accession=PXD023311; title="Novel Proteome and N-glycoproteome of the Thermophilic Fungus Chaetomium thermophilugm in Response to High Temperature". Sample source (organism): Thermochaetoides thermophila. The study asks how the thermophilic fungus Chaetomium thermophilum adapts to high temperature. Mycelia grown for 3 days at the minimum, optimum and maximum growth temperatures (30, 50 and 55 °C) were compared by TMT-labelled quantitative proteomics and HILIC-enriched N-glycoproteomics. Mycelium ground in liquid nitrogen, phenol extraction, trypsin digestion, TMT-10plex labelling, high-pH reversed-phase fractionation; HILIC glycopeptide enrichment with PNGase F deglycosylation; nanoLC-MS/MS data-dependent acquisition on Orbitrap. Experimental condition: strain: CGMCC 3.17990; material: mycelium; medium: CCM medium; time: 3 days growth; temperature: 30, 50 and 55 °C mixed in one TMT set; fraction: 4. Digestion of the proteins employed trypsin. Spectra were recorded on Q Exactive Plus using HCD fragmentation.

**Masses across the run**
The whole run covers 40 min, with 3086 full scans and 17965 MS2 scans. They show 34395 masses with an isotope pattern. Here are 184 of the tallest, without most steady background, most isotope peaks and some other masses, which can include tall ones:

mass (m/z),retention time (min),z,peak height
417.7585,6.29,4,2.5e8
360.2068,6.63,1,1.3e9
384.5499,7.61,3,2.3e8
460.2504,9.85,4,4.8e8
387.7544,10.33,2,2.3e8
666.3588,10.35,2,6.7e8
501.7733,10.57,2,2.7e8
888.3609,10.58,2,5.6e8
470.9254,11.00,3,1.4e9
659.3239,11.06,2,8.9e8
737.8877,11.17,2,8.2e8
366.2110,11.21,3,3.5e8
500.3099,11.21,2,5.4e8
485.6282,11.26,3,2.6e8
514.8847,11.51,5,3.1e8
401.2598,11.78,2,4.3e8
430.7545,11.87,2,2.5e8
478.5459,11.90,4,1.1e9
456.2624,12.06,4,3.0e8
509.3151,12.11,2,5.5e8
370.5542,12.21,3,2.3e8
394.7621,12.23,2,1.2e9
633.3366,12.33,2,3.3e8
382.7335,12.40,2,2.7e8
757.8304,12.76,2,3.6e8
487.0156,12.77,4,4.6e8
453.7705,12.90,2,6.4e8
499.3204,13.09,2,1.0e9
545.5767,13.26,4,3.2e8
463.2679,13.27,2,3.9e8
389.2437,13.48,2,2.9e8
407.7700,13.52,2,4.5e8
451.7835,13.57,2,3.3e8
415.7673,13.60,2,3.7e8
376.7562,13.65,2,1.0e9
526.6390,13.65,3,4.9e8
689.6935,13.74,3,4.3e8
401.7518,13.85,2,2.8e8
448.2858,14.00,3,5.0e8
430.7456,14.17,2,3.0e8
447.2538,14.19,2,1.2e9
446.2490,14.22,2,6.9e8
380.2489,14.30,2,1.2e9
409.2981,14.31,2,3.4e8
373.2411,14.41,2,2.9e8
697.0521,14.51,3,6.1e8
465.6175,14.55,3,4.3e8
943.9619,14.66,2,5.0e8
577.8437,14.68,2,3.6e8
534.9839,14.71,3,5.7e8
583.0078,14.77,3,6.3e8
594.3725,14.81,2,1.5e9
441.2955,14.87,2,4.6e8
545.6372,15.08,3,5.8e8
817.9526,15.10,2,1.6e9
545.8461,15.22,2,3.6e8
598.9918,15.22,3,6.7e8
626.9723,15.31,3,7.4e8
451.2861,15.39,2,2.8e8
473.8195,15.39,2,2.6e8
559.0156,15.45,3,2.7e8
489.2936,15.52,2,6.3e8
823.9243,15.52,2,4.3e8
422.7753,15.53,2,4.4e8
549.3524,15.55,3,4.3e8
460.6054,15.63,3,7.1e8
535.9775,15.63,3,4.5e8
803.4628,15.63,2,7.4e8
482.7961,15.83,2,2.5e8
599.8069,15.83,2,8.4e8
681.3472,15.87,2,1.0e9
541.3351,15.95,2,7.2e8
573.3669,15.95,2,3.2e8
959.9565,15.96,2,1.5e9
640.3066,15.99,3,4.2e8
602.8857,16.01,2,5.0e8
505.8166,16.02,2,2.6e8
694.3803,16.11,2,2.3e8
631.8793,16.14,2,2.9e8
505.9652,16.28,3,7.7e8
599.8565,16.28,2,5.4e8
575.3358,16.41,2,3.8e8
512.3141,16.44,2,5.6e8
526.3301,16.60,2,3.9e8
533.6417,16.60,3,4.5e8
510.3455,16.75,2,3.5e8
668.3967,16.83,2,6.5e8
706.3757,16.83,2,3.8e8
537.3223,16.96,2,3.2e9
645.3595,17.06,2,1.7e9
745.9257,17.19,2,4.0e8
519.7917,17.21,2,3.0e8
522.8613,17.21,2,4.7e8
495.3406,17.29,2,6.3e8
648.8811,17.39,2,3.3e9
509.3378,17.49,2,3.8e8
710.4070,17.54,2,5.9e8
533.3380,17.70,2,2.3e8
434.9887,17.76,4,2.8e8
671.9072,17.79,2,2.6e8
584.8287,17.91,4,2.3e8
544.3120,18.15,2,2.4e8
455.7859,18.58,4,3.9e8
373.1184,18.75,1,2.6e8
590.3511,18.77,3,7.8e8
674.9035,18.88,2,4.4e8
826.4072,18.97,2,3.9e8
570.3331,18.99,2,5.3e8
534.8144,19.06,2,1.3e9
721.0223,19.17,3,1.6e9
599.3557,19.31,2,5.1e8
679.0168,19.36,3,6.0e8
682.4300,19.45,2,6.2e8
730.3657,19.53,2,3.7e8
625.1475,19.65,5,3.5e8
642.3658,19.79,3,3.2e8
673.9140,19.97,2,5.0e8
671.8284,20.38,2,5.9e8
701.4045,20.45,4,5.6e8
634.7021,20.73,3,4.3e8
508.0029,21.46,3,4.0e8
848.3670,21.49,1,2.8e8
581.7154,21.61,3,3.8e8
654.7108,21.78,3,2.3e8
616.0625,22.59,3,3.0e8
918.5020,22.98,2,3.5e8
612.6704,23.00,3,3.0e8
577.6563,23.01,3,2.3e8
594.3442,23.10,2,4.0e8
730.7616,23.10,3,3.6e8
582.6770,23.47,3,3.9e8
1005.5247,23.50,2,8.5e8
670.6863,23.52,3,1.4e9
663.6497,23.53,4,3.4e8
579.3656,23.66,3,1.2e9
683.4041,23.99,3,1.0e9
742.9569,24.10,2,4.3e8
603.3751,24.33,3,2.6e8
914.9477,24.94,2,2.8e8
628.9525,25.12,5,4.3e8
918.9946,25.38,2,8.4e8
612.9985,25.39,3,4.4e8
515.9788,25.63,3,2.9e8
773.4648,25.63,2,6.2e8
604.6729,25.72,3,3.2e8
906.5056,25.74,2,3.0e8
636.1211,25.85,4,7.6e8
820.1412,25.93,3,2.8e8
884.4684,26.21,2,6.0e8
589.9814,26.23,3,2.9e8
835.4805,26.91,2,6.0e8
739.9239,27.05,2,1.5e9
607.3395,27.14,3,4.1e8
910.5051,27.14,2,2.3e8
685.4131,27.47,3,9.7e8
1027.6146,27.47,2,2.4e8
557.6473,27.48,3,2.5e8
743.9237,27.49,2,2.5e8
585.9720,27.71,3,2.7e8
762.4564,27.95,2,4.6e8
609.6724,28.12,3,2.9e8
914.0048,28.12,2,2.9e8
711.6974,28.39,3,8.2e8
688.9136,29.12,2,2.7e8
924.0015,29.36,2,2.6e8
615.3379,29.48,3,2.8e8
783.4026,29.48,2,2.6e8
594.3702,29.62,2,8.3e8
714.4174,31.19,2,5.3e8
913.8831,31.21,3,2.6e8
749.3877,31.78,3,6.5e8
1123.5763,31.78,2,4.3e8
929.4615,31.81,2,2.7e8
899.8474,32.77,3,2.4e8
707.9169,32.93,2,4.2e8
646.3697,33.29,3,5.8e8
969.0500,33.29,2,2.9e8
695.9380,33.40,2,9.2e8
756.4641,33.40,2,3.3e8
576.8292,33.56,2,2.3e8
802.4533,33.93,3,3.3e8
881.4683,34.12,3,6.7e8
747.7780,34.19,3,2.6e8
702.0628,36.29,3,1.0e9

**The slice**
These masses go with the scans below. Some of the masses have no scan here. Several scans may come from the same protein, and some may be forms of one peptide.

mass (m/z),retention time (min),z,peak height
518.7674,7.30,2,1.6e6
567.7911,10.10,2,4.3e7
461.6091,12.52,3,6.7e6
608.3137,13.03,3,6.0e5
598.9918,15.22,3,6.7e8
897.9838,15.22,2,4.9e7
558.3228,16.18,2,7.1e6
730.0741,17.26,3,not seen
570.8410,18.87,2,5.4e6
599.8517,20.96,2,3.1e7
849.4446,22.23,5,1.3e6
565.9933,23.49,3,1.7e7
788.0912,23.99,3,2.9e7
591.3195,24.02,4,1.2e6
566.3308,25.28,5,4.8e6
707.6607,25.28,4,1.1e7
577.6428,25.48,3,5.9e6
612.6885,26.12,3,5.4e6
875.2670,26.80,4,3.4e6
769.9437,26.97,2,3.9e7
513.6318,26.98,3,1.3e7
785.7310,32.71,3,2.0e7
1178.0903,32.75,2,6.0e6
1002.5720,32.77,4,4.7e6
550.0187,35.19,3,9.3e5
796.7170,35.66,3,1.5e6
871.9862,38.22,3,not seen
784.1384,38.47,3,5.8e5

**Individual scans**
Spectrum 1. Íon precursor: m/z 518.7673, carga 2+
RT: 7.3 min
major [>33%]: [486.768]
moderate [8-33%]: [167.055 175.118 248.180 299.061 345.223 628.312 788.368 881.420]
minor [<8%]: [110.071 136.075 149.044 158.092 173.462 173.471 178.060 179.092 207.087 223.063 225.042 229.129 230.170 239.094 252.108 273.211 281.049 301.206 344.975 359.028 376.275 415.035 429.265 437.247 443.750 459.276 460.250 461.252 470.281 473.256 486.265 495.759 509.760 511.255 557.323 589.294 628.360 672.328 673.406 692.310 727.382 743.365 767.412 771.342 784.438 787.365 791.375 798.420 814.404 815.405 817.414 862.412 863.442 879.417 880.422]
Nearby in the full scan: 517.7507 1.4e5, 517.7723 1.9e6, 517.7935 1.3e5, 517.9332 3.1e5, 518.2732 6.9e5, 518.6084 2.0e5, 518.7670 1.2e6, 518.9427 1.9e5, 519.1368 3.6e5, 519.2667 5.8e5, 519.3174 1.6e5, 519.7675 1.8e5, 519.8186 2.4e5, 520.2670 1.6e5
Possible peptides:
  [TMT6plex]-AM[Oxidation]ELGDR | uncertain, 60%
Identified fragments:
y1 +R	175.118
y4 +LGD	460.250
y5 +E	589.294
b1 +[TMT6plex]-A	301.206
b6	862.412
y1-17	158.092
y6-64	672.328
b6-64	798.420
a1	273.211
parent-64(2+)	486.768
parent-18(2+)	509.760
tag ion	230.170

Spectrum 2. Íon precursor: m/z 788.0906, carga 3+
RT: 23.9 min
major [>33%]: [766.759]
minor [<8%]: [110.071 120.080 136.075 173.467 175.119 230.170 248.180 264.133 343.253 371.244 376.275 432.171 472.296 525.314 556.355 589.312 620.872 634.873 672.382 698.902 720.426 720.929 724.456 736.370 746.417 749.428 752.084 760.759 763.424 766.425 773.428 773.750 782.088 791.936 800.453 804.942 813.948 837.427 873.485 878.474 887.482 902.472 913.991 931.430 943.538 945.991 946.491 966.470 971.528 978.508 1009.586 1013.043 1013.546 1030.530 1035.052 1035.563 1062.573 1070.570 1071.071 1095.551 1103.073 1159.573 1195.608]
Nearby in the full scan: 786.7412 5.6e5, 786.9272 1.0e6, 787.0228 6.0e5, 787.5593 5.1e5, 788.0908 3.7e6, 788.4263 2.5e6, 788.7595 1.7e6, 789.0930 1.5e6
Possible peptides:
  [TMT6plex]-IELRPTSIEQETFPAM[Oxidation]VR | secure, 99%
Identified fragments:
y1 +R	175.119
y5	589.312
y7 +TF	837.427
y8 +E	966.470
y16(2+)	945.991
b1 +[TMT6plex]-I	343.253
b2 +E	472.296
b4(2+) +LR	371.244
b9(2+)	634.873
b10(2+) +Q	698.902
b11(2+) +E	763.424
b12(2+) +T	813.948
b13(2+) +F	887.482
b15(2+) +PA	971.528
y5-64	525.314
y6-64	672.382
y7-64	773.428
y8-64	902.472
y9-64	1030.530
y10-64	1159.573
y16-64(2+)	913.991
b4-17	724.456
b7-17	1009.586
b12-18(2+)	804.942
b13-18(2+)	878.474
parent-64(3+)	766.759
parent-18(3+)	782.088
imm. F	120.080
tag ion	230.170
y16(2+)+i	946.491

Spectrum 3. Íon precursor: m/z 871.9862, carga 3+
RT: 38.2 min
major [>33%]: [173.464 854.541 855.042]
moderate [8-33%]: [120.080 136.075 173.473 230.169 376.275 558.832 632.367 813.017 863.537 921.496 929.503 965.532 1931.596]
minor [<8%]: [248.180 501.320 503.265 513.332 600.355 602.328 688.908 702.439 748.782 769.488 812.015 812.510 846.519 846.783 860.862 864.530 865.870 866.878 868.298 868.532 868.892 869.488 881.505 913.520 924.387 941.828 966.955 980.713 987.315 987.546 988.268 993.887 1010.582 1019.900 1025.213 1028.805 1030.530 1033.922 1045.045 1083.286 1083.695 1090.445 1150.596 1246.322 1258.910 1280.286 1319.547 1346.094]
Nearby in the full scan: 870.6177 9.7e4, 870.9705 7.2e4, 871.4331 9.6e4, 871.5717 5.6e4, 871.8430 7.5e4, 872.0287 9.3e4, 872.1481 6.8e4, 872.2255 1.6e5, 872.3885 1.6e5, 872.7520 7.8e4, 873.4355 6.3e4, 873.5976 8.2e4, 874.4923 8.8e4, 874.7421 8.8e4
Possible peptides: no peptide assigned

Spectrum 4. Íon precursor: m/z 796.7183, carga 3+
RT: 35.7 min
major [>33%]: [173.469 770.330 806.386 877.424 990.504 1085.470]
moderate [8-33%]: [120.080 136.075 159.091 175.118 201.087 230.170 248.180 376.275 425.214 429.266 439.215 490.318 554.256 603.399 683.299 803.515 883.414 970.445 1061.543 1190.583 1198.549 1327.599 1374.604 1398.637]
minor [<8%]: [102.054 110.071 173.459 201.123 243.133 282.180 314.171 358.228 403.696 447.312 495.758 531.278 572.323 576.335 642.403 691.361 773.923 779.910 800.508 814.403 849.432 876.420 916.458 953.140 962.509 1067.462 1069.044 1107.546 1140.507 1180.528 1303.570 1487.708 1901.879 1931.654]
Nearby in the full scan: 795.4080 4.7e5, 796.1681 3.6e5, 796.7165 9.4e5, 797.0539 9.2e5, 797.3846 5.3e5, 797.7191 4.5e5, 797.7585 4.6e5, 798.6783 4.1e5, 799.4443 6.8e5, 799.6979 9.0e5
Possible peptides:
  [TMT6plex]-QAFDDAIAELDSLSEESYR | secure, 99%
Identified fragments:
y1 +R	175.118
y3 +SY	425.214
y4 +E	554.256
y5 +E	683.299
y6 +S	770.330
y7 +L	883.414
y8 +S	970.445
y9 +D	1085.470
y10 +L	1198.549
y11 +E	1327.599
y12 +A	1398.637
b1 +[TMT6plex]-Q	358.228
b2 +A	429.266
b3 +F	576.335
b4 +D	691.361
b5 +D	806.386
b6 +A	877.424
b7 +I	990.504
b8 +A	1061.543
b9 +E	1190.583
y9-18	1067.462
b12-18	1487.708
a6	849.432
a7	962.509
int(AE)	201.087
int(SL)	201.123
int(EL)	243.133
int(IAE)	314.171
imm. E	102.054
imm. F	120.080
imm. Y	136.075
tag ion	230.170

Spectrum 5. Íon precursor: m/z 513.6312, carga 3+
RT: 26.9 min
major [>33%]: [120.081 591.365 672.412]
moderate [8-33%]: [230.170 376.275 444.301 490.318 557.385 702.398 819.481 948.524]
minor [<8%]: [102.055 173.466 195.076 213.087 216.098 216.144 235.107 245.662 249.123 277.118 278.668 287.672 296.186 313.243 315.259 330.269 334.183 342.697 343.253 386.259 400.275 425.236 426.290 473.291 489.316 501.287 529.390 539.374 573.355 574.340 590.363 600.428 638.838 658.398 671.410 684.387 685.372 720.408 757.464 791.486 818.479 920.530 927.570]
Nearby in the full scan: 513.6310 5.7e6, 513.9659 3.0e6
Possible peptides:
  [TMT6plex]-LTLDFETNK[TMT6plex] | secure, 99%
Identified fragments:
y1 +K[TMT6plex]	376.275
y2 +N	490.318
y2(2+)	245.662
y3 +T	591.365
y3(2+)	296.186
y4 +E	720.408
b1 +[TMT6plex]-L	343.253
b2 +T	444.301
b3 +L	557.385
b4 +D	672.412
b5 +F	819.481
b6 +E	948.524
y2-17	473.291
y3-18	573.355
y3-17	574.340
y3-17(2+)	287.672
y4-18	702.398
y5-18(2+)	425.236
b2-18	426.290
b3-18	539.374
a1	315.259
a3	529.390
a5	791.486
a6	920.530
int(TN)	216.098
int(FE-28)	249.123
int(FE)	277.118
imm. E	102.055
imm. F	120.081
tag ion	230.170

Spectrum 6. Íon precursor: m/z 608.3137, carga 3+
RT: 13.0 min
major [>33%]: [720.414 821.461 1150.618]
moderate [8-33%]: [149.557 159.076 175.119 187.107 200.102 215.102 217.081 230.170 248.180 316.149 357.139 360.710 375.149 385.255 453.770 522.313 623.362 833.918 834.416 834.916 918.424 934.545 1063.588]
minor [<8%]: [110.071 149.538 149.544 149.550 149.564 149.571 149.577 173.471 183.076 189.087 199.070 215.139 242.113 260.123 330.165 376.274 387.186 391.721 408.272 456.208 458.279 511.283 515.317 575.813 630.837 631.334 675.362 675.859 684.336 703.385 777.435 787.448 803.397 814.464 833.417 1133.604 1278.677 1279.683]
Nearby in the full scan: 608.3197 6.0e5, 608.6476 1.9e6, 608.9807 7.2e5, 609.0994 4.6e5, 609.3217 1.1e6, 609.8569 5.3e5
Possible peptides:
  SATDVAQSELTPTHPIR | secure, 99%
Identified fragments:
y1 +R	175.119
y3 +PI	385.255
y4 +H	522.313
y5 +T	623.362
y6 +P	720.414
y6(2+)	360.710
y7 +T	821.461
y8 +L	934.545
y9 +E	1063.588
y10 +S	1150.618
y10(2+)	575.813
y11 +Q	1278.677
y12(2+) +A	675.362
b2 +SA	159.076
b3 +T	260.123
b4 +D	375.149
y6-17	703.385
y11-18(2+)	630.837
y11-17(2+)	631.334
b3-18	242.113
b4-18	357.139
b5-18	456.208
int(DV-28)	187.107
int(TD-28)	189.087
int(TD-18)	199.070
int(AQ)	200.102
int(DV)	215.102
int(LT)	215.139
int(TD)	217.081
int(TDV)	316.149
int(SEL)	330.165
int(ATDV)	387.186
imm. H	110.071
y12(2+)+i	675.859
y11+i	1279.683

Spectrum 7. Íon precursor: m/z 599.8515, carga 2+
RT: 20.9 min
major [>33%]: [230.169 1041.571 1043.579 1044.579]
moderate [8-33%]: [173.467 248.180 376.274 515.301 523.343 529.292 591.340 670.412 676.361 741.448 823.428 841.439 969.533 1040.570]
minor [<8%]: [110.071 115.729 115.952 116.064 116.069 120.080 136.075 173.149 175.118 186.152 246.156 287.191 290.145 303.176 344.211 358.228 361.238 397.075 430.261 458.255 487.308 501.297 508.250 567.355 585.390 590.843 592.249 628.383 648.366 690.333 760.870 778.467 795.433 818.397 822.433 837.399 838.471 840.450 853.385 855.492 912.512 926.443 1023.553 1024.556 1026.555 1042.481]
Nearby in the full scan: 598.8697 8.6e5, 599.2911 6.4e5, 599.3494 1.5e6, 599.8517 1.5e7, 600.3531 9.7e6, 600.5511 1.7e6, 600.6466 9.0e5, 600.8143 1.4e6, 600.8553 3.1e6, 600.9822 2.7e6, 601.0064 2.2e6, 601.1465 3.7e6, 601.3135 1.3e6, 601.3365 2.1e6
Possible peptides:
  [TMT6plex]-GGNAFFK[TMT6plex] | secure, 99%
Identified fragments:
y1 +K[TMT6plex]	376.274
y2 +F	523.343
y3 +F	670.412
y4 +A	741.448
y5 +N	855.492
y6 +G	912.512
b1 +[TMT6plex]-G	287.191
b2 +G	344.211
b3 +N	458.255
b4 +A	529.292
b5 +F	676.361
b6 +F	823.428
y5-17	838.471
a3	430.261
a4	501.297
a5	648.366
a6	795.433
parent-18(2+)	590.843
parent-17(2+)	591.340
imm. F	120.080
tag ion	230.169

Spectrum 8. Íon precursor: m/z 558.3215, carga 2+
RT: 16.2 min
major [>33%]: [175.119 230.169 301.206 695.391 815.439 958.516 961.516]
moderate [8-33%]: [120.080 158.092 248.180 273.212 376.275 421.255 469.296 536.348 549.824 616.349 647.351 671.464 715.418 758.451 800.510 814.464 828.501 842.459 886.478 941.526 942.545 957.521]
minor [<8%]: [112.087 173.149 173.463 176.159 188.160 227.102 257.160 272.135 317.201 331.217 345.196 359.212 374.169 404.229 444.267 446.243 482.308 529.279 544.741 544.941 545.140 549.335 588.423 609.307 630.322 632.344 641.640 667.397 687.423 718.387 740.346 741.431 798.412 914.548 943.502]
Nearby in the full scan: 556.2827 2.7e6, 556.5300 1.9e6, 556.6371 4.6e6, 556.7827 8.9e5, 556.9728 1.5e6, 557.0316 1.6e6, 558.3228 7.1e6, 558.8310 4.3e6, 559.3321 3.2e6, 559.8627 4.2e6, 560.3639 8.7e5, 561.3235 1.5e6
Possible peptides:
  [TMT6plex]-APAPEFVR | secure, 99%
Identified fragments:
y1 +R	175.119
y3 +FV	421.255
y5 +PE	647.351
y6 +A	718.387
y7 +P	815.439
b1 +[TMT6plex]-A	301.206
b3 +PA	469.296
b5 +PE	695.391
b6 +F	842.459
b7 +V	941.526
y1-17	158.092
y2-17	257.160
y3-17	404.229
y5-17	630.322
y7-17	798.412
a1	273.212
a5	667.397
a6	814.464
int(PE)	227.102
int(PEF)	374.169
imm. R-17	112.087
imm. F	120.080
tag ion	230.169

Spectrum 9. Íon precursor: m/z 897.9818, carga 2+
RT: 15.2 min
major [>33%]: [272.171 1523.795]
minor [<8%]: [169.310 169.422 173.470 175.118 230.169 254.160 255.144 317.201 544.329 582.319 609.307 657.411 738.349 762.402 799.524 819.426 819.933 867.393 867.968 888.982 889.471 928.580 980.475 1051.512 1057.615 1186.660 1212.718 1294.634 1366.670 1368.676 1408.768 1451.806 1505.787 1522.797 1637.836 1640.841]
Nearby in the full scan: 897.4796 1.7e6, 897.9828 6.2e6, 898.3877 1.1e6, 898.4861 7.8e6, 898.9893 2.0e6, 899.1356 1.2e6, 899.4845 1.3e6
Possible peptides:
  [TMT6plex]-SYEEELAK[TMT6plex]DPR | secure, 99%
Identified fragments:
y1 +R	175.118
y2 +P	272.171
y6	928.580
y7 +E	1057.615
y8 +E	1186.660
b1 +[TMT6plex]-S	317.201
b3 +YE	609.307
b4 +E	738.349
b5 +E	867.393
b6 +L	980.475
b7 +A	1051.512
b8 +K[TMT6plex]	1408.768
b9 +D	1523.795
b9(2+)	762.402
y2-18	254.160
y2-17	255.144
b9-18	1505.787
parent-18(2+)	888.982
parent-17(2+)	889.471
int(AK[TMT6plex]D)	544.329
int(LAK[TMT6plex]D)	657.411
tag ion	230.169

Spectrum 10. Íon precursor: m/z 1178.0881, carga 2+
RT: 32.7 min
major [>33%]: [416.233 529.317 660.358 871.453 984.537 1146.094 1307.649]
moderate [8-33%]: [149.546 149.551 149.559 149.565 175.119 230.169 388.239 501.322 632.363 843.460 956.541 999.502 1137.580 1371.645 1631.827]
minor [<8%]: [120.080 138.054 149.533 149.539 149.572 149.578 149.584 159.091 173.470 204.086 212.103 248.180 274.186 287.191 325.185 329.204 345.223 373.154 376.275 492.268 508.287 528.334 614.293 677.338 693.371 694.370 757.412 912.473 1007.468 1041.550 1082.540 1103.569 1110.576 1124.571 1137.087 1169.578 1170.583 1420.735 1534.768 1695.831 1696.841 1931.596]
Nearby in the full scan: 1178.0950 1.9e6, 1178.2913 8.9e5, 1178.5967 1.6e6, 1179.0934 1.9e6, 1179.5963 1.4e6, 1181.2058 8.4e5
Possible peptides:
  [TMT6plex]-GEIMPNIPQM[Oxidation]SAFWYAVR | secure, 99%
Identified fragments:
y1 +R	175.119
y2 +V	274.186
y3 +A	345.223
y4 +Y	508.287
y5 +W	694.370
y7 +AF	912.473
y8 +S	999.502
y11 +PQM[Oxidation]	1371.645
y14 +PNI	1695.831
b1 +[TMT6plex]-G	287.191
b2 +E	416.233
b3 +I	529.317
b4 +M	660.358
b5 +P	757.412
b6 +N	871.453
b7 +I	984.537
y5-17	677.338
y9-64	1082.540
y11-64	1307.649
y12-64	1420.735
y13-64	1534.768
y14-64	1631.827
a2	388.239
a3	501.322
a4	632.363
a6	843.460
a7	956.541
parent-64(2+)	1146.094
parent-17(2+)	1169.578
int(PN)	212.103
int(PNI)	325.185
int(PQM[Oxidation])	373.154
imm. F	120.080
imm. W	159.091
tag ion	230.169
y14+i	1696.841

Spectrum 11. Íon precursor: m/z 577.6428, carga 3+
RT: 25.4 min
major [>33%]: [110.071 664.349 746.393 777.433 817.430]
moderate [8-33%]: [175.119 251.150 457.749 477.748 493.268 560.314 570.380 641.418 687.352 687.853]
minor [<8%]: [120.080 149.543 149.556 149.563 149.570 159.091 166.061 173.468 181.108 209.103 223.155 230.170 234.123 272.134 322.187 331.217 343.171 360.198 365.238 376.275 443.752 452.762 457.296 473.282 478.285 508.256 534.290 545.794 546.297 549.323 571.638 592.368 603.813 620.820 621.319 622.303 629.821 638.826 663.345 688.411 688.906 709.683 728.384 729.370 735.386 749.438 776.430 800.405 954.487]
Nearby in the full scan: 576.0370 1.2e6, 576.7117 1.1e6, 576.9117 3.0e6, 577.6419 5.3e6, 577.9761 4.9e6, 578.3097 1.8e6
Possible peptides:
  [TMT6plex]-TFADLHAWSIANR | secure, 99%
Identified fragments:
y1 +R	175.119
y3 +AN	360.198
y4 +I	473.282
y5 +S	560.314
y6 +W	746.393
y7 +A	817.430
y8 +H	954.487
y8(2+)	477.748
y9(2+) +L	534.290
b1 +[TMT6plex]-T	331.217
b2 +F	478.285
b3 +A	549.323
b4 +D	664.349
b5 +L	777.433
b6(2+) +H	457.749
b7(2+) +A	493.268
b9(2+) +WS	629.821
y2-17	272.134
y3-17	343.171
y6-18	728.384
y6-17	729.370
y7-17	800.405
b9-18(2+)	620.820
a5	749.438
parent-18(3+)	571.638
int(HA-28)	181.108
int(HA)	209.103
int(LH-28)	223.155
int(LH)	251.150
int(LHA)	322.187
imm. H	110.071
imm. F	120.080
imm. W	159.091
tag ion	230.170

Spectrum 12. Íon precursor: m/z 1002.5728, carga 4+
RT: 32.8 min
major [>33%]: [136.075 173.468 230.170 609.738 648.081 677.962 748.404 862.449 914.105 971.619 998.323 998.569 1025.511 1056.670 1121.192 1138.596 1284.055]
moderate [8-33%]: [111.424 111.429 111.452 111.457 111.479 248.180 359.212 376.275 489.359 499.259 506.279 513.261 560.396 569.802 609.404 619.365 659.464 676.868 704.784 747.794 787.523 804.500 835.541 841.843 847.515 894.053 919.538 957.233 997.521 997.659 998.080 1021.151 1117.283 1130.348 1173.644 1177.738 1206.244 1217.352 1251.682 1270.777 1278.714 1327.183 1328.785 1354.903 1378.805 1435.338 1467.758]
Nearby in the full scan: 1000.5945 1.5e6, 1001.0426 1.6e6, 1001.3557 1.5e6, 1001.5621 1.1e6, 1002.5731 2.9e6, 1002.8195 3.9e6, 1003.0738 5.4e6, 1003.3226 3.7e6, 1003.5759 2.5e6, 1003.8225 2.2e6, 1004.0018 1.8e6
Possible peptides:
  [TMT6plex]-EFLENYLLTDEGLEAVN[Deamidated]K[TMT6plex]DK[TMT6plex]PLGAVALK[TMT6plex] | secure, 99%
Identified fragments:
y1 +K[TMT6plex]	376.275
y2 +L	489.359
y3 +A	560.396
y4 +V	659.464
y6 +GA	787.523
y8 +PL	997.659
y9(2+) +K[TMT6plex]	677.962
y11(2+) +K[TMT6plex]D	914.105
y11(3+)	609.738
y12(2+) +N[Deamidated]	971.619
y12(3+)	648.081
y13(2+) +V	1021.151
y14(2+) +A	1056.670
y14(3+)	704.784
y15(2+) +E	1121.192
y15(3+)	747.794
y16(2+) +L	1177.738
y17(2+) +G	1206.244
y17(3+)	804.500
y18(3+) +E	847.515
y20(2+) +TD	1378.805
y20(3+)	919.538
y21(2+) +L	1435.338
y21(3+)	957.233
b1 +[TMT6plex]-E	359.212
b2 +F	506.279
b3 +L	619.365
b4 +E	748.404
b5 +N	862.449
b6 +Y	1025.511
b7 +L	1138.596
b8 +L	1251.682
b10 +TD	1467.758
b19(2+)	1327.183
b26(3+)	1173.644
a6	997.521
parent-17(4+)	998.323
imm. Y	136.075
tag ion	230.170
parent-17(4+)+i	998.569

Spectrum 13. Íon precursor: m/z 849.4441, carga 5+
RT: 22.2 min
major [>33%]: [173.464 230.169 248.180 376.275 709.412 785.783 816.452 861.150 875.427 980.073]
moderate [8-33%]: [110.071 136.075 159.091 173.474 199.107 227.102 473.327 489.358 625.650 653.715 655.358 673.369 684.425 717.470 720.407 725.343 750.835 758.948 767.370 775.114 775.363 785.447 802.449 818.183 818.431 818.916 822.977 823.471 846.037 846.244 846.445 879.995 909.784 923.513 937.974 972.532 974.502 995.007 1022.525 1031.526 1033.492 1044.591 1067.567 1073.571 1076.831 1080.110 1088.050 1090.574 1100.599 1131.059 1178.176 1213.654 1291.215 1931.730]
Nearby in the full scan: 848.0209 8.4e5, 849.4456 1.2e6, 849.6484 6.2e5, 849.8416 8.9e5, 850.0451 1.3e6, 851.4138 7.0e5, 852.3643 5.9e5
Possible peptides:
  [TMT6plex]-DNLTLWTSSDNGEPEPVAEPSK[TMT6plex]EEK[TMT6plex]PAEEK[TMT6plex] | probable, 90%
Identified fragments:
y1 +K[TMT6plex]	376.275
y5	802.449
y11(2+)	980.073
y11(3+)	653.715
y12(2+) +E	1044.591
y13(2+) +A	1080.110
y13(3+)	720.407
y15(2+) +PV	1178.176
y15(3+)	785.783
y17(2+) +PE	1291.215
y17(3+)	861.150
b4	673.369
b6 +LW	972.532
b7 +T	1073.571
b4-18	655.358
parent-17(5+)	846.037
imm. W	159.091
tag ion	230.169
parent-17(5+)+i	846.244
parent-17(5+)+2i	846.445

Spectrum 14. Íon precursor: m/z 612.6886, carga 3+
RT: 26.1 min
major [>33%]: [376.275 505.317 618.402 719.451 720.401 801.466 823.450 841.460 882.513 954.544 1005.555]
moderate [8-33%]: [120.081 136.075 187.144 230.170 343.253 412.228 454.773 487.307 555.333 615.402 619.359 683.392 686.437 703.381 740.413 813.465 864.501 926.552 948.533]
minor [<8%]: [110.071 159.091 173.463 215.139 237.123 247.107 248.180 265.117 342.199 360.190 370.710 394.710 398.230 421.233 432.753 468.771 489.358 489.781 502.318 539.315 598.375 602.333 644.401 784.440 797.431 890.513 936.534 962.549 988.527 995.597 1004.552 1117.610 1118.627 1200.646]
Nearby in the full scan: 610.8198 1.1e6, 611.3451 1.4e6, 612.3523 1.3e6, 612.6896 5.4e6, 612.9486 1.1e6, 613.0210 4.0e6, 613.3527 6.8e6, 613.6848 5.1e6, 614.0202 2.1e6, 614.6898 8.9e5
Possible peptides:
  [TMT6plex]-LPDQGTIYTLEK[TMT6plex] | secure, 99%
Identified fragments:
y1 +K[TMT6plex]	376.275
y2 +E	505.317
y3 +L	618.402
y4 +T	719.451
y5 +Y	882.513
y6 +I	995.597
b1 +[TMT6plex]-L	343.253
b3 +PD	555.333
b4 +Q	683.392
b5 +G	740.413
b6 +T	841.460
b7 +I	954.544
b8 +Y	1117.610
y2-18	487.307
y5-18	864.501
y5-18(2+)	432.753
b6-18	823.450
b7-18	936.534
b9-18	1200.646
a6	813.465
a7	926.552
int(TI-28)	187.144
int(TI)	215.139
int(YT-28)	237.123
int(YT-18)	247.107
int(YT)	265.117
imm. Y	136.075
tag ion	230.170

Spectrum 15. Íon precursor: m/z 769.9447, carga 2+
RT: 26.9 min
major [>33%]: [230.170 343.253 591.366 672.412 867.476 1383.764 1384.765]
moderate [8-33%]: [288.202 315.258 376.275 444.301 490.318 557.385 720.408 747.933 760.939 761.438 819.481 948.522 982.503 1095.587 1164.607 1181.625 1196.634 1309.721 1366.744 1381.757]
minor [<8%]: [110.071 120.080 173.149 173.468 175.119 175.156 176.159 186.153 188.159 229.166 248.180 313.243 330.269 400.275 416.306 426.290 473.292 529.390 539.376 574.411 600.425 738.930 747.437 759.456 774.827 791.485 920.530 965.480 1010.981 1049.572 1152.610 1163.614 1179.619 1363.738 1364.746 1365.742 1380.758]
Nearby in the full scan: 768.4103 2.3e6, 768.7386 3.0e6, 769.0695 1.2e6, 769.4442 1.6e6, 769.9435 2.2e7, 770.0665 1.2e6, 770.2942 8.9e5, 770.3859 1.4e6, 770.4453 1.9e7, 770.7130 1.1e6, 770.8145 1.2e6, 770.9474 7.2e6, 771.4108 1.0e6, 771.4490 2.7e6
Same neutral mass as scan 5, at another charge and at about the same time. The peaks in common include scan 5's b3, b4, b5, b6, y1, y2, y3 and y4.
Possible peptides:
  [TMT6plex]-LTLDFETNK[TMT6plex] | secure, 99%
Identified fragments:
y1 +K[TMT6plex]	376.275
y2 +N	490.318
y3 +T	591.366
y4 +E	720.408
y5 +F	867.476
y6 +D	982.503
y7 +L	1095.587
y8 +T	1196.634
b1 +[TMT6plex]-L	343.253
b2 +T	444.301
b3 +L	557.385
b4 +D	672.412
b5 +F	819.481
b6 +E	948.522
b7 +T	1049.572
b8 +N	1163.614
y2-17	473.292
y6-17	965.480
b2-18	426.290
b3-18	539.376
a1	315.258
a2	416.306
a3	529.390
a5	791.485
a6	920.530
parent-18(2+)	760.939
parent-17(2+)	761.438
imm. F	120.080
tag ion	230.170

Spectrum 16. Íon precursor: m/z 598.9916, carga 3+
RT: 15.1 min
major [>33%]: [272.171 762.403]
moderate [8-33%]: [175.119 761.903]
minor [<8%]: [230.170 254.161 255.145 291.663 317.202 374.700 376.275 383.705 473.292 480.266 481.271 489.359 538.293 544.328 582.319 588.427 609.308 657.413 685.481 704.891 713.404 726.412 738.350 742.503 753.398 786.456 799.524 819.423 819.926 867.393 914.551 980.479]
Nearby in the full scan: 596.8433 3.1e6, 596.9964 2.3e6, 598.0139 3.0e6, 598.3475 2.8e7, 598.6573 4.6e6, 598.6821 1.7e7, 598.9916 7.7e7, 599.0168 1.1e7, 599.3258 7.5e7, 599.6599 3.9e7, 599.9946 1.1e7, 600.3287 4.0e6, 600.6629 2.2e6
The same neutral mass as scan 9, at another charge and at about the same time. Recurring here: scan 9's b1, b3, b4, b5, b6, b9(2+), y1 and y2.
Possible peptides:
  [TMT6plex]-SYEEELAK[TMT6plex]DPR | secure, 99%
Identified fragments:
y1 +R	175.119
y2 +P	272.171
b1 +[TMT6plex]-S	317.202
b2 +Y	480.266
b3 +E	609.308
b4 +E	738.350
b5 +E	867.393
b6 +L	980.479
b8(2+) +AK[TMT6plex]	704.891
b9(2+) +D	762.403
y2-18	254.161
y2-17	255.145
b9-18(2+)	753.398
int(K[TMT6plex]D)	473.292
int(AK[TMT6plex]D)	544.328
int(LAK[TMT6plex]D)	657.413
tag ion	230.170

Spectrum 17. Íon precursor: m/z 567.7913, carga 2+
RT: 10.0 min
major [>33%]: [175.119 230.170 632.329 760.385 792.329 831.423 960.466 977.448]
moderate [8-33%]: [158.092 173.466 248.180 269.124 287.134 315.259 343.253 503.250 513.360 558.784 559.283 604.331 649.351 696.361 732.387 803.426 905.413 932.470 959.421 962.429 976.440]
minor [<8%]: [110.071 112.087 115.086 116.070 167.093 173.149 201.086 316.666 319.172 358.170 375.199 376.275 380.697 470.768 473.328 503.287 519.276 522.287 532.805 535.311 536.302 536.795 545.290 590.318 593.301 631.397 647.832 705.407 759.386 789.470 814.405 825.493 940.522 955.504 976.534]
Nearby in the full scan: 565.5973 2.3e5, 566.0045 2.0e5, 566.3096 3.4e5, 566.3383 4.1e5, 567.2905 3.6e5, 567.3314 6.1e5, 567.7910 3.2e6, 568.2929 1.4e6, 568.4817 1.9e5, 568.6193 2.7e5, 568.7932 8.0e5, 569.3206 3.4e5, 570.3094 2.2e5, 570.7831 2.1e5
Possible peptides:
  [TMT6plex]-LC[Carbamidomethyl]EQAER | secure, 99%
Identified fragments:
y1 +R	175.119
y3 +AE	375.199
y6 +C[Carbamidomethyl]EQ	792.329
b1 +[TMT6plex]-L	343.253
b2 +C[Carbamidomethyl]	503.287
b3 +E	632.329
b4 +Q	760.385
b5 +A	831.423
b6 +E	960.466
y1-17	158.092
y2-17	287.134
y3-17	358.170
a1	315.259
a3	604.331
a4	732.387
a5	803.426
a6	932.470
parent-18(2+)	558.784
parent-17(2+)	559.283
int(AE)	201.086
imm. R-17	112.087
tag ion	230.170

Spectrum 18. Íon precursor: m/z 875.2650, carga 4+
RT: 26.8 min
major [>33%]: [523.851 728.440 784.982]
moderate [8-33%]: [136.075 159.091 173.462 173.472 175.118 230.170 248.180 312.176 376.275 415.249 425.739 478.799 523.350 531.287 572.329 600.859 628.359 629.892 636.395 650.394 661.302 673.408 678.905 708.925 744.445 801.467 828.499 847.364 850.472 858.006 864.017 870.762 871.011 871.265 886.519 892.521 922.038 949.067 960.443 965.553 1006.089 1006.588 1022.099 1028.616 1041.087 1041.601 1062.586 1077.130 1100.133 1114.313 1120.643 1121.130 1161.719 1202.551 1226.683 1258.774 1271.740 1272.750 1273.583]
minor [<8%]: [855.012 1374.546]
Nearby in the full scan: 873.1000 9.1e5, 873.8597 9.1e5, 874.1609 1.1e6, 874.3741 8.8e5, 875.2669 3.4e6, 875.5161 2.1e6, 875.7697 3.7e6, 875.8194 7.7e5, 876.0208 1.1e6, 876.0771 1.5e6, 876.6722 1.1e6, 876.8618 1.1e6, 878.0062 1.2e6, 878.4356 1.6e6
Possible peptides:
  [TMT6plex]-GQPSK[TMT6plex]PFVGVLSAGINAASPN[Deamidated]K[TMT6plex]ELAK[TMT6plex] | secure, 99%
Identified fragments:
y1 +K[TMT6plex]	376.275
y5(2+)	523.851
y6 +N[Deamidated]	1161.719
y7 +P	1258.774
y7(2+)	629.892
y8(2+) +S	673.408
y9(2+) +A	708.925
y10(2+) +A	744.445
y11(2+) +N	801.467
y12(2+) +I	858.006
y13(2+) +G	886.519
y14(2+) +A	922.038
y15(2+) +S	965.553
y16(2+) +L	1022.099
y18(2+) +GV	1100.133
y21(2+) +PFV	1271.740
y24(3+) +PSK[TMT6plex]	1028.616
b2 +[TMT6plex]-GQ	415.249
b5(2+) +PSK[TMT6plex]	478.799
b7(2+) +PF	600.859
b8(2+) +V	650.394
b9(2+) +G	678.905
b10(2+) +V	728.440
b11(2+) +L	784.982
b12(2+) +S	828.499
b13(2+) +A	864.017
b14(2+) +G	892.521
b15(2+) +I	949.067
b16(2+) +N	1006.089
b17(2+) +A	1041.601
b18(2+) +A	1077.130
b19(2+) +S	1120.643
b21(2+) +PN[Deamidated]	1226.683
b13-18(2+)	855.012
parent-18(4+)	870.762
parent-17(4+)	871.011
tag ion	230.170
parent-17(4+)+i	871.265
b16(2+)+i	1006.588

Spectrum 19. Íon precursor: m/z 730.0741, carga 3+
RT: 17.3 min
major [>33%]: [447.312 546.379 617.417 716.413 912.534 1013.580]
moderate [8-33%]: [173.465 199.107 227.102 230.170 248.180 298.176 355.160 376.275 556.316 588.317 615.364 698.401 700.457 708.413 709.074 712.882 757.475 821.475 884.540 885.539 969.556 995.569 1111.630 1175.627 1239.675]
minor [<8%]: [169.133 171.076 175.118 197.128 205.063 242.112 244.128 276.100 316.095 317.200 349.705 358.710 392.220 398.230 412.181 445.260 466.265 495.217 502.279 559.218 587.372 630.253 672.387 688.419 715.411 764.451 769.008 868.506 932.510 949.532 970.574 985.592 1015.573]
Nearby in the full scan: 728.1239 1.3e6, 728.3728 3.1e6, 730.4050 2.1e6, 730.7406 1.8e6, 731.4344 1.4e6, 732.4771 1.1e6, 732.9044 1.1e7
Possible peptides:
  [TMT6plex]-SQGLTPVTPEQGM[Oxidation]AVAK[TMT6plex] | secure, 99%
Identified fragments:
y1 +K[TMT6plex]	376.275
y2 +A	447.312
y3 +V	546.379
y4 +A	617.417
y5 +M[Oxidation]	764.451
y6 +G	821.475
y7 +Q	949.532
y9 +PE	1175.627
y9(2+)	588.317
b1 +[TMT6plex]-S	317.200
b2 +Q	445.260
b3 +G	502.279
b4 +L	615.364
b5 +T	716.413
b7 +PV	912.534
b8 +T	1013.580
b10 +PE	1239.675
y5-64	700.457
y6-64	757.475
y7-64	885.539
y7-17	932.510
y9-64	1111.630
y9-64(2+)	556.316
b5-18	698.401
b8-18	995.569
a4	587.372
a5	688.419
a7	884.540
a8	985.592
int(PV-28)	169.133
int(PV)	197.128
int(TP)	199.107
int(GM[Oxidation])	205.063
int(PE)	227.102
int(GM[Oxidation]A)	276.100
int(TPV)	298.176
int(PEQ)	355.160
int(PEQG)	412.181
int(PEQGM[Oxidation])	559.218
int(PEQGM[Oxidation]A)	630.253
tag ion	230.170

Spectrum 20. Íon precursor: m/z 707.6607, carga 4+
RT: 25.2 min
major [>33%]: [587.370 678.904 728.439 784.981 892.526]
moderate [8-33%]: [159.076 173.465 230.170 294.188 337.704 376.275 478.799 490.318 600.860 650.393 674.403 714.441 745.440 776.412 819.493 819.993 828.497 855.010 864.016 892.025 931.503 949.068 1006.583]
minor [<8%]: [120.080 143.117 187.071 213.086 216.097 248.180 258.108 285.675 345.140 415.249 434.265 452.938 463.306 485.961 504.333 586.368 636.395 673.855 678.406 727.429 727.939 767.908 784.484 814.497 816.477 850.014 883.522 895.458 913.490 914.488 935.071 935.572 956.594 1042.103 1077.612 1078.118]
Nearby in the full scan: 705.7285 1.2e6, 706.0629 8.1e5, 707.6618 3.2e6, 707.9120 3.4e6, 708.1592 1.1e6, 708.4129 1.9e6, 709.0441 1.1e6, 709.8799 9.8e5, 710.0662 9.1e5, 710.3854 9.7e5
Compared with scan 18, the neutral mass is about 670.42 Da lighter. The peaks in common include scan 18's b9(2+), b10(2+), b11(2+), b12(2+), b13(2+), b14(2+), b15(2+) and y1.
Possible peptides:
  [TMT6plex]-GQPSK[TMT6plex]PFVGVLSAGIN[Deamidated]AASPNK[TMT6plex] | secure, 99%
Identified fragments:
y1 +K[TMT6plex]	376.275
y2 +N	490.318
y3 +P	587.370
y3(2+)	294.188
y4 +S	674.403
y4(2+)	337.704
y5 +A	745.440
y6 +A	816.477
y7 +N[Deamidated]	931.503
b2 +[TMT6plex]-GQ	415.249
b5 +PSK[TMT6plex]	956.594
b5(2+)	478.799
b7(2+) +PF	600.860
b8(2+) +V	650.393
b9(2+) +G	678.904
b10(2+) +V	728.439
b11(2+) +L	784.981
b12(2+) +S	828.497
b13(2+) +A	864.016
b14(2+) +G	892.526
b15(2+) +I	949.068
b16(2+) +N[Deamidated]	1006.583
b17(2+) +A	1042.103
b18(2+) +A	1077.612
y3-17(2+)	285.675
y5-18	727.429
y7-18	913.490
b12-18(2+)	819.493
b13-18(2+)	855.010
b14-18(2+)	883.522
int(SA)	159.076
int(N[Deamidated]A)	187.071
int(SAG)	216.097
int(N[Deamidated]AA)	258.108
int(N[Deamidated]AAS)	345.140
imm. F	120.080
tag ion	230.170
b12-18(2+)+i	819.993
y7-18+i	914.488
b18(2+)+i	1078.118

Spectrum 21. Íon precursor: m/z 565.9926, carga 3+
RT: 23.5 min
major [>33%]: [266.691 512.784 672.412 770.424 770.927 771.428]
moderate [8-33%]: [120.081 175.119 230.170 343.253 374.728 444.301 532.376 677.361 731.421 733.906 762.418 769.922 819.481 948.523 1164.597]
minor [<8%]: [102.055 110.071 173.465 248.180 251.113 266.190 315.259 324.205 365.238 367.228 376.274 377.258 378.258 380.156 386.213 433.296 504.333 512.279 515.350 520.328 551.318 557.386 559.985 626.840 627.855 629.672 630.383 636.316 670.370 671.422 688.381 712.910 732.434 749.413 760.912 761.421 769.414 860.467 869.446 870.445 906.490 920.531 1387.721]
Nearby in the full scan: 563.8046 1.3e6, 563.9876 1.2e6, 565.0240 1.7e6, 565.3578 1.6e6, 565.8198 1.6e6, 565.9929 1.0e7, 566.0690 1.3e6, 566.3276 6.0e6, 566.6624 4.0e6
Compared with scan 15, this peptide measures about 157.08 Da heavier. Shared peaks include scan 15's b1, b2, b3, b4, b5 and b6.
Possible peptides:
  [TMT6plex]-LTLDFETN[Deamidated]K[TMT6plex]R | secure, 99%
Identified fragments:
y1 +R	175.119
y2 +K[TMT6plex]	532.376
y2(2+)	266.691
y3(2+) +N[Deamidated]	324.205
y4(2+) +T	374.728
y6(2+) +FE	512.784
y8(2+) +LD	626.840
y9(2+) +T	677.361
b1 +[TMT6plex]-L	343.253
b2 +T	444.301
b3 +L	557.386
b4 +D	672.412
b5 +F	819.481
b6 +E	948.523
b8 +TN[Deamidated]	1164.597
y2-17	515.350
y4-17	731.421
y5-17	860.467
a1	315.259
a6	920.531
parent-18(3+)	559.985
imm. E	102.055
imm. F	120.081
tag ion	230.170

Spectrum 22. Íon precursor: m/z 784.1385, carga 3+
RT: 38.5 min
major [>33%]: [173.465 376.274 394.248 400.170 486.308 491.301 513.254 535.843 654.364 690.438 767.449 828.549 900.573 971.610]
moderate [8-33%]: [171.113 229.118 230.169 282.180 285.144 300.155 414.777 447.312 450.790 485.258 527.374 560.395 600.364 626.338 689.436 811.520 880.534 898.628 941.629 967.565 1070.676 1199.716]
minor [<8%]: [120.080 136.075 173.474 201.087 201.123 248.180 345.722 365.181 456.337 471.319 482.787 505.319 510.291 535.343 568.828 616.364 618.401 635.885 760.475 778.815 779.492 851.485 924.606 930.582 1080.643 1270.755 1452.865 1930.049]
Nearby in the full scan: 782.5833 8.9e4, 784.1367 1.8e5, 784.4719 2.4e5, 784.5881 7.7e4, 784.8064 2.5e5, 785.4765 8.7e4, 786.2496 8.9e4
Possible peptides:
  [TMT6plex]-LIAYPIAVEALSLIYN[Deamidated]K[TMT6plex] | secure, 99%
Identified fragments:
y1 +K[TMT6plex]	376.274
y2 +N[Deamidated]	491.301
y3 +Y	654.364
y4 +I	767.449
y5 +L	880.534
y6 +S	967.565
y7 +L	1080.643
b2 +[TMT6plex]-LI	456.337
b3 +A	527.374
b4 +Y	690.438
b6 +PI	900.573
b7 +A	971.610
b8 +V	1070.676
b9 +E	1199.716
b10 +A	1270.755
b12-18	1452.865
int(AV)	171.113
int(EA)	201.087
int(LS)	201.123
int(VE)	229.118
int(PIA)	282.180
int(AVE)	300.155
int(PIAVE)	510.291
imm. Y	136.075
tag ion	230.169

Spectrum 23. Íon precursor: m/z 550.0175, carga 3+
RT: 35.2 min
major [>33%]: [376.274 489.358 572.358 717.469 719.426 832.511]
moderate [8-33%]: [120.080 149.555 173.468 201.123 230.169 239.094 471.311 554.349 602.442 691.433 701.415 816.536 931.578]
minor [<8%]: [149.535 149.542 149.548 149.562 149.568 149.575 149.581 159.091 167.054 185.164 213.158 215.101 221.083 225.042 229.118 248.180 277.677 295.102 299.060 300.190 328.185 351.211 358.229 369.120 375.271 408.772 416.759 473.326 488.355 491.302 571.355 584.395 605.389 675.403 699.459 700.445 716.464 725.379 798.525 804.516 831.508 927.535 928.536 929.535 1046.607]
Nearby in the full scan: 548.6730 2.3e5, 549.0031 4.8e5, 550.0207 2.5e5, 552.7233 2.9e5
Possible peptides:
  [TMT6plex]-AGLTFLVDLIK[TMT6plex] | secure, 99%
Identified fragments:
y1 +K[TMT6plex]	376.274
y2 +I	489.358
y3 +L	602.442
y4 +D	717.469
y5 +V	816.536
y5(2+)	408.772
b2 +[TMT6plex]-AG	358.229
b3 +L	471.311
b4 +T	572.358
b5 +F	719.426
b6 +L	832.511
b7 +V	931.578
b8 +D	1046.607
y4-18	699.459
y4-17	700.445
y5-18	798.525
b4-18	554.349
b5-18	701.415
a5	691.433
a6	804.516
int(LV-28)	185.164
int(DL-28)	201.123
int(LV)	213.158
int(VD)	215.101
int(DL)	229.118
int(LVD)	328.185
imm. F	120.080
tag ion	230.169

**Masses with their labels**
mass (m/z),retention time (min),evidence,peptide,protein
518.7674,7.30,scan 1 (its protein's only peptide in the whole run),[TMT6plex]-AM[Oxidation]ELGDR (uncertain),"Uncharacterized protein (G0S806), if the peptide is right (rests on one peptide)"
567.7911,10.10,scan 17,[TMT6plex]-LC[Carbamidomethyl]EQAER,14-3-3 domain-containing protein (G0SBN0)
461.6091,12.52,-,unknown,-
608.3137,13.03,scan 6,SATDVAQSELTPTHPIR,14-3-3 domain-containing protein (G0SBN0)
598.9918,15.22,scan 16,[TMT6plex]-SYEEELAK[TMT6plex]DPR,malE
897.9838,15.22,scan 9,[TMT6plex]-SYEEELAK[TMT6plex]DPR,malE
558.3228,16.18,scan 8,[TMT6plex]-APAPEFVR,Putative acetoacetyl-CoA protein (G0S843)
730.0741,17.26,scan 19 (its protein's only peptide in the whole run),[TMT6plex]-SQGLTPVTPEQGM[Oxidation]AVAK[TMT6plex],Uncharacterized protein (G0RYE8) (rests on one peptide)
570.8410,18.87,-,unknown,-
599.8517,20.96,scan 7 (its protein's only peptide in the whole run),[TMT6plex]-GGNAFFK[TMT6plex],Crh-like protein (G0SA20) (rests on one peptide)
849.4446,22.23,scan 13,[TMT6plex]-DNLTLWTSSDNGEPEPVAEPSK[TMT6plex]EEK[TMT6plex]PAEEK[TMT6plex],14-3-3 domain-containing protein (G0SBN0)
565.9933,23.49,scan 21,[TMT6plex]-LTLDFETN[Deamidated]K[TMT6plex]R,40S ribosomal protein S17-like protein (G0S871)
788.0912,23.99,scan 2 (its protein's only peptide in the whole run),[TMT6plex]-IELRPTSIEQETFPAM[Oxidation]VR,Mannose-1-phosphate guanyltransferase (G0SAH0) (rests on one peptide)
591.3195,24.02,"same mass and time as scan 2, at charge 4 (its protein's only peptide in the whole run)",[TMT6plex]-IELRPTSIEQETFPAM[Oxidation]VR,Mannose-1-phosphate guanyltransferase (G0SAH0) (rests on one peptide)
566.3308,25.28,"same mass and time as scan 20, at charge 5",[TMT6plex]-GQPSK[TMT6plex]PFVGVLSAGIN[Deamidated]AASPNK[TMT6plex],malE
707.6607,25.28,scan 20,[TMT6plex]-GQPSK[TMT6plex]PFVGVLSAGIN[Deamidated]AASPNK[TMT6plex],malE
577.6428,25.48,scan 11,[TMT6plex]-TFADLHAWSIANR,Putative acetoacetyl-CoA protein (G0S843)
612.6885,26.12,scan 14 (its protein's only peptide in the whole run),[TMT6plex]-LPDQGTIYTLEK[TMT6plex],Phosphatase PP2A regulatory subunit A/Splicing factor 3B subunit 1-like HEAT repeat domain-containing protein (G0S6I9) (rests on one peptide)
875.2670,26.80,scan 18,[TMT6plex]-GQPSK[TMT6plex]PFVGVLSAGINAASPN[Deamidated]K[TMT6plex]ELAK[TMT6plex],malE
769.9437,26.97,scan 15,[TMT6plex]-LTLDFETNK[TMT6plex],40S ribosomal protein S17-like protein (G0S871)
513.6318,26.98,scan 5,[TMT6plex]-LTLDFETNK[TMT6plex],40S ribosomal protein S17-like protein (G0S871)
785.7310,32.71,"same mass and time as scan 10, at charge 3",[TMT6plex]-GEIMPNIPQM[Oxidation]SAFWYAVR,malE
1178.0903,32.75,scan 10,[TMT6plex]-GEIMPNIPQM[Oxidation]SAFWYAVR,malE
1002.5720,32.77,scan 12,[TMT6plex]-EFLENYLLTDEGLEAVN[Deamidated]K[TMT6plex]DK[TMT6plex]PLGAVALK[TMT6plex],malE
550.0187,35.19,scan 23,[TMT6plex]-AGLTFLVDLIK[TMT6plex],malE
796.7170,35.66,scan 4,[TMT6plex]-QAFDDAIAELDSLSEESYR,14-3-3 domain-containing protein (G0SBN0)
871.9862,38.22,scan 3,unknown,-
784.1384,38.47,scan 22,[TMT6plex]-LIAYPIAVEALSLIYN[Deamidated]K[TMT6plex],malE

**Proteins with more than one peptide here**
- Scans 4, 6, 13 and 17: 4 peptides of 14-3-3 domain-containing protein (CTHT_0054160, G0SBN0, Chaetomium thermophilum). These scans cover residues 14-20, 155-171, 198-216 and 227-256 of its 269 residues.
- Scans 5, 15 and 21: 2 peptides of 40S ribosomal protein S17-like protein (CTHT_0037790, G0S871, Chaetomium thermophilum). These scans cover residues 24-33 of its 143 residues.
- Scans 8 and 11: 2 peptides of Putative acetoacetyl-CoA protein (CTHT_0029310, G0S843, Chaetomium thermophilum). These scans cover residues 45-57 and 286-293 of its 670 residues.
- Scans 9, 10, 12, 16, 18, 20, 22 and 23: 7 peptides of Maltose/maltodextrin-binding periplasmic protein (malE, P0AEX9, Escherichia coli). These scans cover residues 129-145, 216-226, 278-342 and 353-370 of its 396 residues.